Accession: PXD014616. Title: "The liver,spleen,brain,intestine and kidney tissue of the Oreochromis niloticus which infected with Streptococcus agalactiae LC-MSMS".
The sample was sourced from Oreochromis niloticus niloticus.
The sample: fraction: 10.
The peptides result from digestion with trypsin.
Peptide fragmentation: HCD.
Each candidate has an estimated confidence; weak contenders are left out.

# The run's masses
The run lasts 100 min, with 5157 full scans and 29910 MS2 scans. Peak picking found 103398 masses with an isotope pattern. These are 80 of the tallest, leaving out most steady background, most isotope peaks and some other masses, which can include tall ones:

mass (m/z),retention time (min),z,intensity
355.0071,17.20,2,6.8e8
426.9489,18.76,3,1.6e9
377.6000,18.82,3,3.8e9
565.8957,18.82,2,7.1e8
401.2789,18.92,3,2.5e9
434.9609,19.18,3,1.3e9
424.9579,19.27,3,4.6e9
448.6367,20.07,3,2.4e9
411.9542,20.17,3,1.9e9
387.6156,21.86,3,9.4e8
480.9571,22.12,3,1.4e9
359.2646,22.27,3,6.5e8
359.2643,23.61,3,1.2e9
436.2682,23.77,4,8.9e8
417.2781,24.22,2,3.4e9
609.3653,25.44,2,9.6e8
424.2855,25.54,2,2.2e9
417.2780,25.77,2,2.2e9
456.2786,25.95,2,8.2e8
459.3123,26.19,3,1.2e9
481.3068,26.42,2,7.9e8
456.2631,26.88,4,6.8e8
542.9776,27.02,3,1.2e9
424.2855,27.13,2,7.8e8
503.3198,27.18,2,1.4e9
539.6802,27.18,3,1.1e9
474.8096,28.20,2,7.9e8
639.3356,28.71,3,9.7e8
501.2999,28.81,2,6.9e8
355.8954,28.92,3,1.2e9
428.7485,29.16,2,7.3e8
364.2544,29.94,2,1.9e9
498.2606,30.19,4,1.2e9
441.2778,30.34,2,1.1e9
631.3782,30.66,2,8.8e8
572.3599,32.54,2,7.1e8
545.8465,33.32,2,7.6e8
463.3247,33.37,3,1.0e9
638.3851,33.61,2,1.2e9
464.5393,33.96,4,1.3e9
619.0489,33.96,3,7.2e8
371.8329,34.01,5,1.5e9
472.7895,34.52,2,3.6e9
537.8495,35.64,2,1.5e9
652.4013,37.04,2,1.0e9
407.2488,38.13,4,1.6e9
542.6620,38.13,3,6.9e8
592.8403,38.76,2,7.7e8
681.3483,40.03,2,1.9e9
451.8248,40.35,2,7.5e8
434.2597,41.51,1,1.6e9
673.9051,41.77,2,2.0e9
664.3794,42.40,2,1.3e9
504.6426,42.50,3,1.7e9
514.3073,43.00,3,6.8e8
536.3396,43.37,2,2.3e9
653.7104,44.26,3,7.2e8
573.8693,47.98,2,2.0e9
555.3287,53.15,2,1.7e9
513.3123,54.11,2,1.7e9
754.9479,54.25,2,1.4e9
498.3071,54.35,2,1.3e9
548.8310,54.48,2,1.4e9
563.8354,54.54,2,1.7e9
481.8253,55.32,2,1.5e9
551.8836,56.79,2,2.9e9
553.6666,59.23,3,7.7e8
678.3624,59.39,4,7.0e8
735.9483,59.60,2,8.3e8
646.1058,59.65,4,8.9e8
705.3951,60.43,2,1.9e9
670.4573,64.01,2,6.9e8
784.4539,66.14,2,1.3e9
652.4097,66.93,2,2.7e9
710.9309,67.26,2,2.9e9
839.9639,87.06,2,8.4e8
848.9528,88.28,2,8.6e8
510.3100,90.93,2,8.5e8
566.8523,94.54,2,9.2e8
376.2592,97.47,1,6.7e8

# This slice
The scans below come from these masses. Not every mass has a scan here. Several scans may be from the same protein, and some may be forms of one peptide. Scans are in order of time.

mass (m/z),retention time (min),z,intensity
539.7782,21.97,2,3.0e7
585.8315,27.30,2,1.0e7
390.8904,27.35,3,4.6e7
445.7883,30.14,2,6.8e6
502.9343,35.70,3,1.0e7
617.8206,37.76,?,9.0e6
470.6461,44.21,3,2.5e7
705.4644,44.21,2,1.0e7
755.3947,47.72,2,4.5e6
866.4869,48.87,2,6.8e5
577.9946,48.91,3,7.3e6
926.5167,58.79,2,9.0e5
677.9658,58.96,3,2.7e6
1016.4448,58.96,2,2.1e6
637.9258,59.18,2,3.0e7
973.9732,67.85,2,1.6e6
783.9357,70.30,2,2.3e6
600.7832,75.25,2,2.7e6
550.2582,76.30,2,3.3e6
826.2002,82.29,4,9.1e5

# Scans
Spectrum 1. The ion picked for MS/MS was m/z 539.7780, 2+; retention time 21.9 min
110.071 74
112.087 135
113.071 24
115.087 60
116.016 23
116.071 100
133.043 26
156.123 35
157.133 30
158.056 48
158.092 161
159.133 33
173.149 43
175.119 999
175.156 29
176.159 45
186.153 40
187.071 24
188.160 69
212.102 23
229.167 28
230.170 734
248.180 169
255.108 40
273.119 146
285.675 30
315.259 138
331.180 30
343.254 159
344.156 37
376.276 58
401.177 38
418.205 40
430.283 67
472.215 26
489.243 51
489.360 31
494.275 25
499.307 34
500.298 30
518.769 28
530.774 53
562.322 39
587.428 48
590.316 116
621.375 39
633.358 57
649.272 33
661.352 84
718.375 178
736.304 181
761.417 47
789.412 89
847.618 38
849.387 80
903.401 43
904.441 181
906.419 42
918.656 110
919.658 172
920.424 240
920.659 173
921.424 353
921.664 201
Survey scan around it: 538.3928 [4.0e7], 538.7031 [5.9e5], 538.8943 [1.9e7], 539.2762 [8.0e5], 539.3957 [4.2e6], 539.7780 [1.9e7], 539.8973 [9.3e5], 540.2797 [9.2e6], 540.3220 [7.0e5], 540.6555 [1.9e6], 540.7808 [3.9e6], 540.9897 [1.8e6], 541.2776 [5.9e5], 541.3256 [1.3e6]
Rank 1: (tmt)-LSC(cam)AGADR (firm, 99%)
Assigned peaks: 175.119 y1 +R | 418.205 y4 +GAD | 489.243 y5 +A | 649.272 y6 +C(cam) | 736.304 y7 +S | 343.254 b1 +(tmt)-L | 430.283 b2 +S | 590.316 b3 +C(cam) | 661.352 b4 +A | 718.375 b5 +G | 789.412 b6 +A | 904.441 b7 +D | 158.092 y1-NH3 | 273.119 y2-NH3 | 344.156 y3-NH3 | 401.177 y4-NH3 | 472.215 y5-NH3 | 315.259 a1 | 562.322 a3 | 633.358 a4 | 761.417 a6 | 530.774 precursor-H2O^2+ | 187.071 int(AD) | 112.087 imm(R-NH3) | 133.043 imm(C(cam)) | 230.170 whole tag

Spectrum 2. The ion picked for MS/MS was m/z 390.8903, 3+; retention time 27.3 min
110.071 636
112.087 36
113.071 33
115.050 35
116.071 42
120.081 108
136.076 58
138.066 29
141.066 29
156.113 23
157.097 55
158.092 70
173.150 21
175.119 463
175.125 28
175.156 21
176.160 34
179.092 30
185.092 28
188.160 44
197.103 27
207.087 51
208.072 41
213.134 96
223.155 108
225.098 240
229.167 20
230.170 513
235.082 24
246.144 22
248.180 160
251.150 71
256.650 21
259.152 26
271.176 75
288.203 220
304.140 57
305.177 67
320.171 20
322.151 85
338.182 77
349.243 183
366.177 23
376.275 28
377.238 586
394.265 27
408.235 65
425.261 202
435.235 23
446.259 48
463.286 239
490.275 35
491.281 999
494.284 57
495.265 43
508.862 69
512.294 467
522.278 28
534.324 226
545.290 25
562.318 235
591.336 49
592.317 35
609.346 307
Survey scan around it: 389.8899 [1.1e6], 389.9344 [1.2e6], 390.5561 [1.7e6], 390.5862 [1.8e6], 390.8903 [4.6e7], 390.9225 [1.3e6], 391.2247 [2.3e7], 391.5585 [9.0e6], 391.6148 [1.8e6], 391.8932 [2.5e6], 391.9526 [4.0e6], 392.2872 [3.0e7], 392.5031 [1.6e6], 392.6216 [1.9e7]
Rank 1: (tmt)-FNAPSHIR (firm, 99%)
Assigned peaks: 175.119 y1 +R | 288.203 y2 +I | 425.261 y3 +H | 213.134 y3^2+ | 512.294 y4 +S | 256.650 y4^2+ | 609.346 y5 +P | 305.177 y5^2+ | 377.238 b1 +(tmt)-F | 491.281 b2 +N | 562.318 b3 +A | 158.092 y1-NH3 | 271.176 y2-NH3 | 408.235 y3-NH3 | 494.284 y4-H2O | 495.265 y4-NH3 | 591.336 y5-H2O | 592.317 y5-NH3 | 545.290 b3-NH3 | 349.243 a1 | 463.286 a2 | 534.324 a3 | 157.097 int(PS-CO) | 185.092 int(PS) | 197.103 int(SH-CO) | 207.087 int(SH-H2O) | 223.155 int(HI-CO) | 225.098 int(SH) | 251.150 int(HI) | 304.140 int(PSH-H2O) | 320.171 int(SHI-H2O) | 322.151 int(PSH) | 338.182 int(SHI) | 435.235 int(PSHI) | 110.071 imm(H) | 112.087 imm(R-NH3) | 120.081 imm(F) | 230.170 whole tag

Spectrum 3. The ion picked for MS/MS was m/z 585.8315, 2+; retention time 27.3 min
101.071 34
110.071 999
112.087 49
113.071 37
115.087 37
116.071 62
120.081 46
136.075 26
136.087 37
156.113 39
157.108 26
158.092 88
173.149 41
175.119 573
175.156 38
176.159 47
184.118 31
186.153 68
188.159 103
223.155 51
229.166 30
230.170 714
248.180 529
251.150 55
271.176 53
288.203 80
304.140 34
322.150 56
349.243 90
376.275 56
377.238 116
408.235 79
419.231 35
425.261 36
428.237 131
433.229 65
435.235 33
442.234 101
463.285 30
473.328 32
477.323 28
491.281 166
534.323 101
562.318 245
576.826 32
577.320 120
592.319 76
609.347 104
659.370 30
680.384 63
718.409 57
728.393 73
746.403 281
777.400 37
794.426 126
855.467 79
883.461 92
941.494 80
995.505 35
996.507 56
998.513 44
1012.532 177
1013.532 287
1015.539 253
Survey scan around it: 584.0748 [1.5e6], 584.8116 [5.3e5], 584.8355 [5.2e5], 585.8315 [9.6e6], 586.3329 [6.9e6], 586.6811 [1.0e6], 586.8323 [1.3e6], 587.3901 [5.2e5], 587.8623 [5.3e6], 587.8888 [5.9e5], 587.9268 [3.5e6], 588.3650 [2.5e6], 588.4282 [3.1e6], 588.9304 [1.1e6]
The same neutral mass as scan 2, at another charge and at about the same time. Recurring here: that scan's b1, b2, b3, y1, y2, y3 and y5.
Rank 1: (tmt)-FNAPSHIR (firm, 99%)
Assigned peaks: 175.119 y1 +R | 288.203 y2 +I | 425.261 y3 +H | 609.347 y5 +PS | 680.384 y6 +A | 794.426 y7 +N | 377.238 b1 +(tmt)-F | 491.281 b2 +N | 562.318 b3 +A | 659.370 b4 +P | 746.403 b5 +S | 883.461 b6 +H | 442.234 b6^2+ | 157.108 y1-H2O | 158.092 y1-NH3 | 271.176 y2-NH3 | 408.235 y3-NH3 | 592.319 y5-NH3 | 777.400 y7-NH3 | 728.393 b5-H2O | 433.229 b6-H2O^2+ | 349.243 a1 | 463.285 a2 | 534.323 a3 | 718.409 a5 | 855.467 a6 | 576.826 precursor-H2O^2+ | 577.320 precursor-NH3^2+ | 223.155 int(HI-CO) | 251.150 int(HI) | 304.140 int(PSH-H2O) | 322.150 int(PSH) | 435.235 int(PSHI) | 110.071 imm(H) | 112.087 imm(R-NH3) | 120.081 imm(F) | 230.170 whole tag

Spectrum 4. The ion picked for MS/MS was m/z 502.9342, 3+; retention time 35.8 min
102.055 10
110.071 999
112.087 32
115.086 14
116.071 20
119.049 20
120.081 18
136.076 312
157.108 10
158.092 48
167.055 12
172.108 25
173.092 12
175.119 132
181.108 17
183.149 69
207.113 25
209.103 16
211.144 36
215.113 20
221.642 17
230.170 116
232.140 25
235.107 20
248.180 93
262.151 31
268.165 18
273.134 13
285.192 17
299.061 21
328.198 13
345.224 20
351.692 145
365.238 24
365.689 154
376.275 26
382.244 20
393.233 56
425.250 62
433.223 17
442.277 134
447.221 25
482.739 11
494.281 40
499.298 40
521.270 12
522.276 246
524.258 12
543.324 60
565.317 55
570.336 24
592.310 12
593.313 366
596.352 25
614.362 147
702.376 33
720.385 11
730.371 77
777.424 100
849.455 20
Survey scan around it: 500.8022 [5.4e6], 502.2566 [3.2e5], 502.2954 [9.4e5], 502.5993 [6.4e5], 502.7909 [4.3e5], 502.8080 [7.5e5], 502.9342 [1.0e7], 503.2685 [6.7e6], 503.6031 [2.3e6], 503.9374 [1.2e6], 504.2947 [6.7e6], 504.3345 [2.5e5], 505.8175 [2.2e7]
Rank 1: (tmt)-YEAHYATPLGR (firm, 99%)
Assigned peaks: 175.119 y1 +R | 232.140 y2 +G | 345.224 y3 +L | 442.277 y4 +P | 221.642 y4^2+ | 543.324 y5 +T | 614.362 y6 +A | 777.424 y7 +Y | 393.233 b1 +(tmt)-Y | 522.276 b2 +E | 593.313 b3 +A | 730.371 b4 +H | 365.689 b4^2+ | 447.221 b5^2+ +Y | 482.739 b6^2+ +A | 157.108 y1-H2O | 158.092 y1-NH3 | 215.113 y2-NH3 | 328.198 y3-NH3 | 425.250 y4-NH3 | 596.352 y6-H2O | 524.258 b7-H2O^2+ | 365.238 a1 | 494.281 a2 | 565.317 a3 | 702.376 a4 | 173.092 int(AT) | 181.108 int(AH-CO) | 183.149 int(PL-CO) | 207.113 int(YA-CO) | 209.103 int(AH) | 211.144 int(PL) | 235.107 int(YA) | 268.165 int(PLG) | 102.055 imm(E) | 110.071 imm(H) | 112.087 imm(R-NH3) | 136.076 imm(Y) | 230.170 whole tag

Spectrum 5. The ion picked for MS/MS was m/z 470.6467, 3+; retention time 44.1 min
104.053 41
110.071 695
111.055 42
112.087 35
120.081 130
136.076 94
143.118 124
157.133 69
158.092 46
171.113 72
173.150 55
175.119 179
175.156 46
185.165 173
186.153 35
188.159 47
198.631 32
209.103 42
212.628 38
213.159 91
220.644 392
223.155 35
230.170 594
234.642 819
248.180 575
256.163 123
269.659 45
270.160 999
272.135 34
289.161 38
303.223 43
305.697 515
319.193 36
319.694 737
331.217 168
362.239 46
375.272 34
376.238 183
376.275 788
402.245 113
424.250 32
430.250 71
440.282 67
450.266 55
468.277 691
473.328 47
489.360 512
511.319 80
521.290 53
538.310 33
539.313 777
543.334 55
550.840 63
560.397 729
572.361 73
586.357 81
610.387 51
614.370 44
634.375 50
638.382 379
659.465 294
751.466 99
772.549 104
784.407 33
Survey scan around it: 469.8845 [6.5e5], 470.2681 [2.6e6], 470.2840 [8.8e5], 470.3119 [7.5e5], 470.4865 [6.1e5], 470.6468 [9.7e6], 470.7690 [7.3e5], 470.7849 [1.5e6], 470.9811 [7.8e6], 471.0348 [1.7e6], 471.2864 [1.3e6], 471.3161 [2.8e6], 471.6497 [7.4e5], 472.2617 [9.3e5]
Rank 1: (tmt)-THAVLVALK(tmt) (firm, 99%)
Assigned peaks: 376.275 y1 +K(tmt) | 489.360 y2 +L | 560.397 y3 +A | 659.465 y4 +V | 772.549 y5 +L | 331.217 b1 +(tmt)-T | 468.277 b2 +H | 234.642 b2^2+ | 539.313 b3 +A | 270.160 b3^2+ | 638.382 b4 +V | 319.694 b4^2+ | 751.466 b5 +L | 376.238 b5^2+ | 450.266 b2-H2O | 303.223 a1 | 440.282 a2 | 511.319 a3 | 610.387 a4 | 143.118 int(AV-CO) | 171.113 int(AV) | 185.165 int(VL-CO) | 209.103 int(HA) | 213.159 int(VL) | 110.071 imm(H) | 230.170 whole tag

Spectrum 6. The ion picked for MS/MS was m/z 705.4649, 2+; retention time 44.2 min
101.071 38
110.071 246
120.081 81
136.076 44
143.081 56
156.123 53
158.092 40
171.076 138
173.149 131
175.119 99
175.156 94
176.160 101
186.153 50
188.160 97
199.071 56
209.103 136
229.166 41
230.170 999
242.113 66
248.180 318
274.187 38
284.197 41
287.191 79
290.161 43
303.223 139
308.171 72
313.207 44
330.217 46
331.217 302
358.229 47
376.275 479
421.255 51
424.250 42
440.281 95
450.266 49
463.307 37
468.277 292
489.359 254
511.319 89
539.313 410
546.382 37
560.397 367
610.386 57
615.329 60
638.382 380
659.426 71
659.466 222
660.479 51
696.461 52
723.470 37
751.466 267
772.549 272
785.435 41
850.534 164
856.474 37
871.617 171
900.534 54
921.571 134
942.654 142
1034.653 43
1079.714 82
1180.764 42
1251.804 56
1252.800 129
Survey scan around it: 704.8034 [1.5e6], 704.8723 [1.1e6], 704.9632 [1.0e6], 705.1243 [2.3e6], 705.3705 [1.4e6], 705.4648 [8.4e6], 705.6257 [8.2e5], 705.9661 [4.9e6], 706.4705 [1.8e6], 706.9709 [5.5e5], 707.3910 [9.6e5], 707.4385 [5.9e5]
Same neutral mass as scan 5, at another charge and at about the same time. Recurring here: that scan's b3, b4, b5, y1, y2, y3, y4 and y5.
Rank 1: (tmt)-THAVLVALK(tmt) (firm, 99%)
Assigned peaks: 376.275 y1 +K(tmt) | 489.359 y2 +L | 560.397 y3 +A | 659.466 y4 +V | 772.549 y5 +L | 871.617 y6 +V | 942.654 y7 +A | 1079.714 y8 +H | 331.217 b1 +(tmt)-T | 468.277 b2 +H | 539.313 b3 +A | 638.382 b4 +V | 751.466 b5 +L | 850.534 b6 +V | 921.571 b7 +A | 1034.653 b8 +L | 450.266 b2-H2O | 303.223 a1 | 440.281 a2 | 511.319 a3 | 610.386 a4 | 723.470 a5 | 696.461 precursor-H2O^2+ | 209.103 int(HA) | 284.197 int(AVL) | 308.171 int(HAV) | 421.255 int(HAVL) | 110.071 imm(H) | 230.170 whole tag

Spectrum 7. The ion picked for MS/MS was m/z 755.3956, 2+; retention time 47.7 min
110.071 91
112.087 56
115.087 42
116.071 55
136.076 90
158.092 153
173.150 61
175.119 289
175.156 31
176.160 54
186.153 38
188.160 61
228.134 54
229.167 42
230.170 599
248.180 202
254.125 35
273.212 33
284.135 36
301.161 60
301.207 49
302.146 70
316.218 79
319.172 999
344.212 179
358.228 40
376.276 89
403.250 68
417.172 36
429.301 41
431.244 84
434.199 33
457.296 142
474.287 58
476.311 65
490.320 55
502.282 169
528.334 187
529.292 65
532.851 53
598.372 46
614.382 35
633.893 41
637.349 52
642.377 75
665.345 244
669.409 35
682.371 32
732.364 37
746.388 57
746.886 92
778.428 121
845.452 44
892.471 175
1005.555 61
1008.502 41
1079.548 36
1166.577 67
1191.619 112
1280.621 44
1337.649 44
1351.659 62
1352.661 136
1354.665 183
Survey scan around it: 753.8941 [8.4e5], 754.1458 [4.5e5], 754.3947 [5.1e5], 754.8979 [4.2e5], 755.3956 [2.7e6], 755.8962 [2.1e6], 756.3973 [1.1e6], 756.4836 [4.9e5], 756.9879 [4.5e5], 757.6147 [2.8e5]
Rank 1: (tmt)-NSAYLNLADGSR (firm, 99%)
Assigned peaks: 175.119 y1 +R | 319.172 y3 +GS | 434.199 y4 +D | 732.364 y7 +NLA | 845.452 y8 +L | 1008.502 y9 +Y | 1079.548 y10 +A | 1166.577 y11 +S | 344.212 b1 +(tmt)-N | 431.244 b2 +S | 502.282 b3 +A | 665.345 b4 +Y | 778.428 b5 +L | 892.471 b6 +N | 1005.555 b7 +L | 1191.619 b9 +AD | 158.092 y1-NH3 | 301.161 y3-H2O | 302.146 y3-NH3 | 417.172 y4-NH3 | 316.218 a1 | 403.250 a2 | 474.287 a3 | 637.349 a4 | 746.388 precursor-H2O^2+ | 746.886 precursor-NH3^2+ | 228.134 int(LN) | 112.087 imm(R-NH3) | 136.076 imm(Y) | 230.170 whole tag

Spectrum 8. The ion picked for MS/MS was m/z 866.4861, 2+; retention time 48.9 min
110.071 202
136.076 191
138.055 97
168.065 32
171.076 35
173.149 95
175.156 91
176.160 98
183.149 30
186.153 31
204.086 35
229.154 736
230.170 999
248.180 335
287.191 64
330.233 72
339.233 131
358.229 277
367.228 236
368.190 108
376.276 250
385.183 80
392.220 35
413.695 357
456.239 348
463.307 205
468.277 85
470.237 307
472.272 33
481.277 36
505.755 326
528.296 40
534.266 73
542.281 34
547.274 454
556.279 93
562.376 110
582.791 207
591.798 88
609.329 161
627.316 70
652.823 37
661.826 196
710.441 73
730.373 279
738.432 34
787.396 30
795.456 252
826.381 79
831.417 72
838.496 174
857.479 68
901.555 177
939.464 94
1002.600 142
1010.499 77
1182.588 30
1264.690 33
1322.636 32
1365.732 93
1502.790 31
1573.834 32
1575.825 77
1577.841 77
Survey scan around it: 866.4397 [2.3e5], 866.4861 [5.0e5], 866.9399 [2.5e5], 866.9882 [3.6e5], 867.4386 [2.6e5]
Rank 1: (tmt)-HTFDTPLEVSK(tmt) (firm, 99%)
Assigned peaks: 376.276 y1 +K(tmt) | 463.307 y2 +S | 562.376 y3 +V | 901.555 y6 +PLE | 1002.600 y7 +T | 1264.690 y9 +FD | 367.228 b1 +(tmt)-H | 468.277 b2 +T | 730.373 b4 +FD | 831.417 b5 +T | 339.233 a1 | 857.479 precursor-H2O^2+ | 110.071 imm(H) | 230.170 whole tag

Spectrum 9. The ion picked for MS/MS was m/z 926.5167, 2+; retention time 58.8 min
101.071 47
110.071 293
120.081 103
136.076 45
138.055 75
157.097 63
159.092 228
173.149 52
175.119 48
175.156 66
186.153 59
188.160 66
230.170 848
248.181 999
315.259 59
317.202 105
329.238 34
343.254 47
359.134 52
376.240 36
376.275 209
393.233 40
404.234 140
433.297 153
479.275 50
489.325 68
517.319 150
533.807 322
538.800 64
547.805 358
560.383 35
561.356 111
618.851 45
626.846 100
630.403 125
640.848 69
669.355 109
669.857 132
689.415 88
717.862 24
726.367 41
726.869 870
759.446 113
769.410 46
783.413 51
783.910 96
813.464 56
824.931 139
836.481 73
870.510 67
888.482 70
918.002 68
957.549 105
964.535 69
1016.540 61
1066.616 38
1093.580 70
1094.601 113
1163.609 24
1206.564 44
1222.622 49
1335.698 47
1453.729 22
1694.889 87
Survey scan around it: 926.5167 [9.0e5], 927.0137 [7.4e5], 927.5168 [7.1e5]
Rank 1: (tmt)-SSLLEEQFQQGK(tmt) (firm, 99%)
Assigned peaks: 376.275 y1 +K(tmt) | 433.297 y2 +G | 561.356 y3 +Q | 689.415 y4 +Q | 836.481 y5 +F | 964.535 y6 +Q | 1093.580 y7 +E | 1222.622 y8 +E | 1335.698 y9 +L | 317.202 b1 +(tmt)-S | 404.234 b2 +S | 517.319 b3 +L | 630.403 b4 +L | 759.446 b5 +E | 888.482 b6 +E | 1016.540 b7 +Q | 1163.609 b8 +F | 376.240 a2 | 489.325 a3 | 918.002 precursor-NH3^2+ | 101.071 imm(Q) | 120.081 imm(F) | 230.170 whole tag

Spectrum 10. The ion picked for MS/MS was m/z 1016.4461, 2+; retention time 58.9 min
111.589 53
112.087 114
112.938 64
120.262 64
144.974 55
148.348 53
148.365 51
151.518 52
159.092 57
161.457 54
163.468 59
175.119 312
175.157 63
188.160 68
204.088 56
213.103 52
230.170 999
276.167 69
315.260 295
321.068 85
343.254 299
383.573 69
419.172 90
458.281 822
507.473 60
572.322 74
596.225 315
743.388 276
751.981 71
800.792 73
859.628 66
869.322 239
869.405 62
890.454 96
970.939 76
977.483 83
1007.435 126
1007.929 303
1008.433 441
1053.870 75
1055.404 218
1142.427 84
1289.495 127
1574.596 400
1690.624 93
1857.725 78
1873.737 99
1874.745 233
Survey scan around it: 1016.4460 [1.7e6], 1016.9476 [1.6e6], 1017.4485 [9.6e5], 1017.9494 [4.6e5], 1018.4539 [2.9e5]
Rank 1: (tmt)-LDNGNFSWGSEC(cam)C(cam)TR (firm, 99%)
Assigned peaks: 175.119 y1 +R | 276.167 y2 +T | 596.225 y4 +C(cam)C(cam) | 869.322 y7 +GSE | 1055.404 y8 +W | 1142.427 y9 +S | 1289.495 y10 +F | 1574.596 y13 +NGN | 343.254 b1 +(tmt)-L | 458.281 b2 +D | 572.322 b3 +N | 743.388 b5 +GN | 890.454 b6 +F | 977.483 b7 +S | 419.172 y3-NH3 | 315.260 a1 | 1007.435 precursor-H2O^2+ | 1007.929 precursor-NH3^2+ | 321.068 int(C(cam)C(cam)) | 112.087 imm(R-NH3) | 159.092 imm(W) | 230.170 whole tag | 1008.433 precursor-NH3^2+ 13C

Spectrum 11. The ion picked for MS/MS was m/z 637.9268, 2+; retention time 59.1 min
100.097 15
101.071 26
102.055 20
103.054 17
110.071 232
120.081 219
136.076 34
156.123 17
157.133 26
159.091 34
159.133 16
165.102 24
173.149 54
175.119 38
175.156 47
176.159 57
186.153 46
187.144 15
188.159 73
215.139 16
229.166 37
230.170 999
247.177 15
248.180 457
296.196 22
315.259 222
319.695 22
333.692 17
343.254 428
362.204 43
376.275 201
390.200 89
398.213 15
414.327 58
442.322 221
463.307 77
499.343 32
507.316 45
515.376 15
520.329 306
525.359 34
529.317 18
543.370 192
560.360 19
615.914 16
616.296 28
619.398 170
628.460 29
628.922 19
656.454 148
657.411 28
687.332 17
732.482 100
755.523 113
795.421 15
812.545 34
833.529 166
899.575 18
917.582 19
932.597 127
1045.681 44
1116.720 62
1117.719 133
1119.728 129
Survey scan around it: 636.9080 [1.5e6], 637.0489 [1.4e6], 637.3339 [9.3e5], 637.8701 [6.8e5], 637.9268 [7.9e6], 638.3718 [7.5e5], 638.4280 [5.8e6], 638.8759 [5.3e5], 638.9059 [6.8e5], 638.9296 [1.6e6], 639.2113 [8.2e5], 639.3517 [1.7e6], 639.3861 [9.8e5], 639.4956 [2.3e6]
Rank 1: (tmt)-LVTLVGSK(tmt) (firm, 99%)
Assigned peaks: 376.275 y1 +K(tmt) | 463.307 y2 +S | 520.329 y3 +G | 619.398 y4 +V | 732.482 y5 +L | 833.529 y6 +T | 932.597 y7 +V | 343.254 b1 +(tmt)-L | 442.322 b2 +V | 543.370 b3 +T | 656.454 b4 +L | 755.523 b5 +V | 812.545 b6 +G | 899.575 b7 +S | 525.359 b3-H2O | 315.259 a1 | 414.327 a2 | 515.376 a3 | 628.460 a4 | 628.922 precursor-H2O^2+ | 187.144 int(TL-CO) | 215.139 int(TL) | 230.170 whole tag

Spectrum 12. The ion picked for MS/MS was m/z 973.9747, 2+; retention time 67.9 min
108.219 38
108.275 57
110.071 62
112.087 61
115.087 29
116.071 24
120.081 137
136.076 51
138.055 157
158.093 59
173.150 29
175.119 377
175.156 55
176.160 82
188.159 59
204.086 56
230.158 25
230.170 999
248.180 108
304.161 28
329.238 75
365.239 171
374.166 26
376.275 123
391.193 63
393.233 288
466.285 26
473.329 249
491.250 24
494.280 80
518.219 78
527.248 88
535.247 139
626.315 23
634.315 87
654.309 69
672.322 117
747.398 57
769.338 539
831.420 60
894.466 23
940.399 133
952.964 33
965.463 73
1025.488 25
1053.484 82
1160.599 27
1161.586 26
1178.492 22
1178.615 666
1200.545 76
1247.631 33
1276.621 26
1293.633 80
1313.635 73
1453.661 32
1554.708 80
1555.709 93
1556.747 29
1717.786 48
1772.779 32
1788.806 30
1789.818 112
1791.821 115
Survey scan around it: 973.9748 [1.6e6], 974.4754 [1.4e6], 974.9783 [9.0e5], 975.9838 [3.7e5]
Rank 1: (tmt)-YTC(cam)N(deam)GNLFLVGSSER (firm, 99%)
Assigned peaks: 175.119 y1 +R | 304.161 y2 +E | 391.193 y3 +S | 535.247 y5 +GS | 634.315 y6 +V | 747.398 y7 +L | 894.466 y8 +F | 1178.615 y11 +GNL | 1293.633 y12 +N(deam) | 1453.661 y13 +C(cam) | 1554.708 y14 +T | 393.233 b1 +(tmt)-Y | 494.280 b2 +T | 654.309 b3 +C(cam) | 769.338 b4 +N(deam) | 940.399 b6 +GN | 1053.484 b7 +L | 1200.545 b8 +F | 1313.635 b9 +L | 1556.747 b12 +VGS | 158.093 y1-NH3 | 374.166 y3-NH3 | 518.219 y5-NH3 | 1160.599 y11-H2O | 1161.586 y11-NH3 | 1276.621 y12-NH3 | 365.239 a1 | 466.285 a2 | 626.315 a3 | 1025.488 a7 | 965.463 precursor-NH3^2+ | 112.087 imm(R-NH3) | 120.081 imm(F) | 136.076 imm(Y) | 230.170 whole tag | 1555.709 y14 13C

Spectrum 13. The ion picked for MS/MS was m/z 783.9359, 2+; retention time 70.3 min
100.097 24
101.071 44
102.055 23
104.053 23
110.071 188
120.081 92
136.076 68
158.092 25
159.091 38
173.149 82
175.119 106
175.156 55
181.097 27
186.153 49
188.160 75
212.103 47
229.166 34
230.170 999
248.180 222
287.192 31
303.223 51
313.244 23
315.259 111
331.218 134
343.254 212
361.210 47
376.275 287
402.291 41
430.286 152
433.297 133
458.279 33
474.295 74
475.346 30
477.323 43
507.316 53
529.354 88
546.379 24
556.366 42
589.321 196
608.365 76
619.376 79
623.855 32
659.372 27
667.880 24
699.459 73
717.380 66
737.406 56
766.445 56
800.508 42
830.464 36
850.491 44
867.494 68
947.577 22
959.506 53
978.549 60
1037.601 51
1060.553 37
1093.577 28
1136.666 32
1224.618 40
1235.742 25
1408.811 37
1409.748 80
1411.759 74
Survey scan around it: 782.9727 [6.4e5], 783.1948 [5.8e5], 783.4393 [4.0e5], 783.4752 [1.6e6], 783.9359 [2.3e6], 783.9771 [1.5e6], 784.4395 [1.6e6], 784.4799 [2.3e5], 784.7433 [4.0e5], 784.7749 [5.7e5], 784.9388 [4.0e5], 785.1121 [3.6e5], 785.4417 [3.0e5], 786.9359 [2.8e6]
Rank 1: (tmt)-LMDQLETMK(tmt) (firm, 99%)
Assigned peaks: 376.275 y1 +K(tmt) | 507.316 y2 +M | 608.365 y3 +T | 737.406 y4 +E | 850.491 y5 +L | 978.549 y6 +Q | 1093.577 y7 +D | 1224.618 y8 +M | 343.254 b1 +(tmt)-L | 474.295 b2 +M | 589.321 b3 +D | 717.380 b4 +Q | 830.464 b5 +L | 959.506 b6 +E | 1060.553 b7 +T | 315.259 a1 | 101.071 imm(Q) | 102.055 imm(E) | 104.053 imm(M) | 230.170 whole tag

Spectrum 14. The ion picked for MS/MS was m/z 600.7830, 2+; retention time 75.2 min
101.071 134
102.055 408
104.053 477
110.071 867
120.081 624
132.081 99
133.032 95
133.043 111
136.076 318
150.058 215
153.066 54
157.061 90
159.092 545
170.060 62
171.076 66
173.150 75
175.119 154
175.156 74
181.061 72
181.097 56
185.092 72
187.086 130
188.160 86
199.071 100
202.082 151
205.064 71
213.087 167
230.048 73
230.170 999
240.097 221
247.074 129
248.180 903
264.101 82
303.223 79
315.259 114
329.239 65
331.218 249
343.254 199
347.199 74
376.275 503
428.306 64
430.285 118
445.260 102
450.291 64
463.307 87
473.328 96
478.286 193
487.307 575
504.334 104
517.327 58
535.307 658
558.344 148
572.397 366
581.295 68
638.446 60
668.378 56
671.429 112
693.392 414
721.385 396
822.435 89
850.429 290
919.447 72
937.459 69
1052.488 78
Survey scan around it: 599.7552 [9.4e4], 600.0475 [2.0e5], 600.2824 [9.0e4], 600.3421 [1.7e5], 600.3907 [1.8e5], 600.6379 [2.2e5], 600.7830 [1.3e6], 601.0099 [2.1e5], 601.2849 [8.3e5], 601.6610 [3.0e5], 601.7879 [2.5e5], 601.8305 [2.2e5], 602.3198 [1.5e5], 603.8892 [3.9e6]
Rank 1: (tmt)-TFGWESNM (good, 95%)
Assigned peaks: 150.058 y1 +M | 264.101 y2 +N | 331.218 b1 +(tmt)-T | 478.286 b2 +F | 535.307 b3 +G | 721.385 b4 +W | 850.429 b5 +E | 937.459 b6 +S | 247.074 y2-NH3 | 919.447 b6-H2O | 303.223 a1 | 450.291 a2 | 693.392 a4 | 822.435 a5 | 102.055 imm(E) | 104.053 imm(M) | 120.081 imm(F) | 159.092 imm(W) | 230.170 whole tag

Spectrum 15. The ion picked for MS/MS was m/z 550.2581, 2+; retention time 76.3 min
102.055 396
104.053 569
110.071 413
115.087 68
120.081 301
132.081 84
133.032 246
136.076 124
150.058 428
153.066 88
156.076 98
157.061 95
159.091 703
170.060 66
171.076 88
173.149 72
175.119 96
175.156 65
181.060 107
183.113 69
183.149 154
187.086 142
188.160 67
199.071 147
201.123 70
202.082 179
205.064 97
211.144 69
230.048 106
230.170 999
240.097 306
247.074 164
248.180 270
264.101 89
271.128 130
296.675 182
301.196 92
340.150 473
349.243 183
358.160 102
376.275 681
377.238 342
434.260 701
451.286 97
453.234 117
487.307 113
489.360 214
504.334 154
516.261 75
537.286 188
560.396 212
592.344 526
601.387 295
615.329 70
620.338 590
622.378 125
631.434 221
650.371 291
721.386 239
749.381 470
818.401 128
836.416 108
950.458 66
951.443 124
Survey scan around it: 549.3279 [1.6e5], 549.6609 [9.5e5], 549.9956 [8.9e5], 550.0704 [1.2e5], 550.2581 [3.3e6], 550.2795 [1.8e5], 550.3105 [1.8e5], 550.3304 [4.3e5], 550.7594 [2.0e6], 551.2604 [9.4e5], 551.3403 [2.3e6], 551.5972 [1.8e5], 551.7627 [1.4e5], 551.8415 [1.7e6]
Relative to scan 14, the neutral mass is about 101.05 Da lighter. Shared peaks include scan 14's y1 and y2. Shifted by that mass: scan 14's b2 to 377.238 (b1 here), b3 to 434.260 (b2 here), b4 to 620.338 (b3 here), b5 to 749.381 (b4 here), b6 to 836.416 (b5 here).
Rank 1: (tmt)-FGWESNM (firm, 99%)
Assigned peaks: 150.058 y1 +M | 264.101 y2 +N | 377.238 b1 +(tmt)-F | 434.260 b2 +G | 620.338 b3 +W | 749.381 b4 +E | 836.416 b5 +S | 950.458 b6 +N | 247.074 y2-NH3 | 818.401 b5-H2O | 349.243 a1 | 592.344 a3 | 721.386 a4 | 102.055 imm(E) | 104.053 imm(M) | 120.081 imm(F) | 159.091 imm(W) | 230.170 whole tag

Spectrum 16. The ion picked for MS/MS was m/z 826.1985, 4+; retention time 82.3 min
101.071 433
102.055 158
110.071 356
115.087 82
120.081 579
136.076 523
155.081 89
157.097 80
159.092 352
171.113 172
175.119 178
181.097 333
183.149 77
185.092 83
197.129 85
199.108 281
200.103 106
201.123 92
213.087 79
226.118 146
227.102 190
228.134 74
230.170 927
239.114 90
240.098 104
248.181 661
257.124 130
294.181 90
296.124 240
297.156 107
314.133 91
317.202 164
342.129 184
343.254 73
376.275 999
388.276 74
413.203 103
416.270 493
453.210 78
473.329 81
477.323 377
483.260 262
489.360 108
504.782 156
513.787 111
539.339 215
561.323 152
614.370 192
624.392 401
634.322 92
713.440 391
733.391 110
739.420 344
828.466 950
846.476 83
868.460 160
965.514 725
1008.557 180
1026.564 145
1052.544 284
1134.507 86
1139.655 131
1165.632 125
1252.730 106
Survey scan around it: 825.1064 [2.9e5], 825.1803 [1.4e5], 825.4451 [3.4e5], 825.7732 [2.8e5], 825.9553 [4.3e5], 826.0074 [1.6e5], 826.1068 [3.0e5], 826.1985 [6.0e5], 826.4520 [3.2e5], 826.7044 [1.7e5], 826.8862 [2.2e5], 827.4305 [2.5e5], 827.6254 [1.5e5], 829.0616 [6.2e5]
Rank 1: (tmt)-SVPTVDPTLLSAQQQGGVQLSPEDFTK(tmt) picked at isotope +1 (good, 95%)
Assigned peaks: 376.275 y1 +K(tmt) | 477.323 y2 +T | 624.392 y3 +F | 739.420 y4 +D | 868.460 y5 +E | 965.514 y6 +P | 483.260 y6^2+ | 1052.544 y7 +S | 1165.632 y8 +L | 317.202 b1 +(tmt)-S | 416.270 b2 +V | 614.370 b4 +PT | 713.440 b5 +V | 828.466 b6 +D | 1026.564 b8 +PT | 1139.655 b9 +L | 1252.730 b10 +L | 1008.557 b8-H2O | 388.276 a2 | 157.097 int(GV) | 171.113 int(PT-CO) | 181.097 int(PT-H2O) | 185.092 int(SP) | 197.129 int(VP) | 199.108 int(PT) | 200.103 int(AQ) | 201.123 int(TV) | 213.087 int(DP) | 227.102 int(PE) | 228.134 int(VQ) | 257.124 int(QQ) | 296.124 int(DPT-H2O) | 314.133 int(DPT) | 342.129 int(PED) | 413.203 int(PTVD) | 101.071 imm(Q) | 102.055 imm(E) | 120.081 imm(F) | 230.170 whole tag

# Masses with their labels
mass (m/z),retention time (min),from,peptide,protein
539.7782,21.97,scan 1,(tmt)-LSC(cam)AGADR,RPL10
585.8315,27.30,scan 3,(tmt)-FNAPSHIR,RPL26
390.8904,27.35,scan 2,(tmt)-FNAPSHIR,RPL26
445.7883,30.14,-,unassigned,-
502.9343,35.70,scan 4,(tmt)-YEAHYATPLGR,RPS8
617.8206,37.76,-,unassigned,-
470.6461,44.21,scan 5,(tmt)-THAVLVALK(tmt),PSMA1
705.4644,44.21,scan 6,(tmt)-THAVLVALK(tmt),PSMA1
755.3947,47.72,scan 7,(tmt)-NSAYLNLADGSR,C3/C5 convertase (I3JBG0)
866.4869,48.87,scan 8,(tmt)-HTFDTPLEVSK(tmt),C3/C5 convertase (I3JBG0)
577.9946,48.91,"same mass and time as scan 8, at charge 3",(tmt)-HTFDTPLEVSK(tmt),C3/C5 convertase (I3JBG0)
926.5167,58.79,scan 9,(tmt)-SSLLEEQFQQGK(tmt),RPS8
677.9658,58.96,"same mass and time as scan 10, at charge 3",(tmt)-LDNGNFSWGSEC(cam)C(cam)TR,RPS8
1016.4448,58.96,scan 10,(tmt)-LDNGNFSWGSEC(cam)C(cam)TR,RPS8
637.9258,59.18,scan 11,(tmt)-LVTLVGSK(tmt),PSMA1
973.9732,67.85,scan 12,(tmt)-YTC(cam)N(deam)GNLFLVGSSER,C3/C5 convertase (I3JBG0)
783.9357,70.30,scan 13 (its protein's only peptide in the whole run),(tmt)-LMDQLETMK(tmt),VTA1 (rests on one peptide)
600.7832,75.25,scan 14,(tmt)-TFGWESNM,Beta-2-microglobulin (A0A669D916)
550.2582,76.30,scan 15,(tmt)-FGWESNM,Beta-2-microglobulin (A0A669D916)
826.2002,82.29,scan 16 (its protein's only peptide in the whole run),(tmt)-SVPTVDPTLLSAQQQGGVQLSPEDFTK(tmt) picked at isotope +1,VTA1 (rests on one peptide)

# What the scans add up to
- Scans 4, 9 and 10: 3 peptides of 40S ribosomal protein S8 (RPS8, A0A669EAC5). These scans cover residues 105-119, 158-168 and 204-215 of its 253 residues.
- Scans 5, 6 and 11: 2 peptides of Proteasome subunit alpha type (PSMA1, A0A669CUR3). These scans cover residues 42-50 and 108-115 of its 263 residues.
- Scans 7, 8 and 12: 3 peptides of C3/C5 convertase (LOC100707990, I3JBG0). These scans cover residues 179-193, 212-222 and 394-405 of its 755 residues.
- Scans 13 and 16: 2 peptides of Vacuolar protein sorting-associated protein VTA1 homolog (VTA1, A0A669EX18). These scans cover residues 56-64 and 264-290 of its 326 residues.
- Scans 14 and 15: 2 peptides of Beta-2-microglobulin (LOC100697370, A0A669D916). These scans cover residues 109-116 of its 116 residues.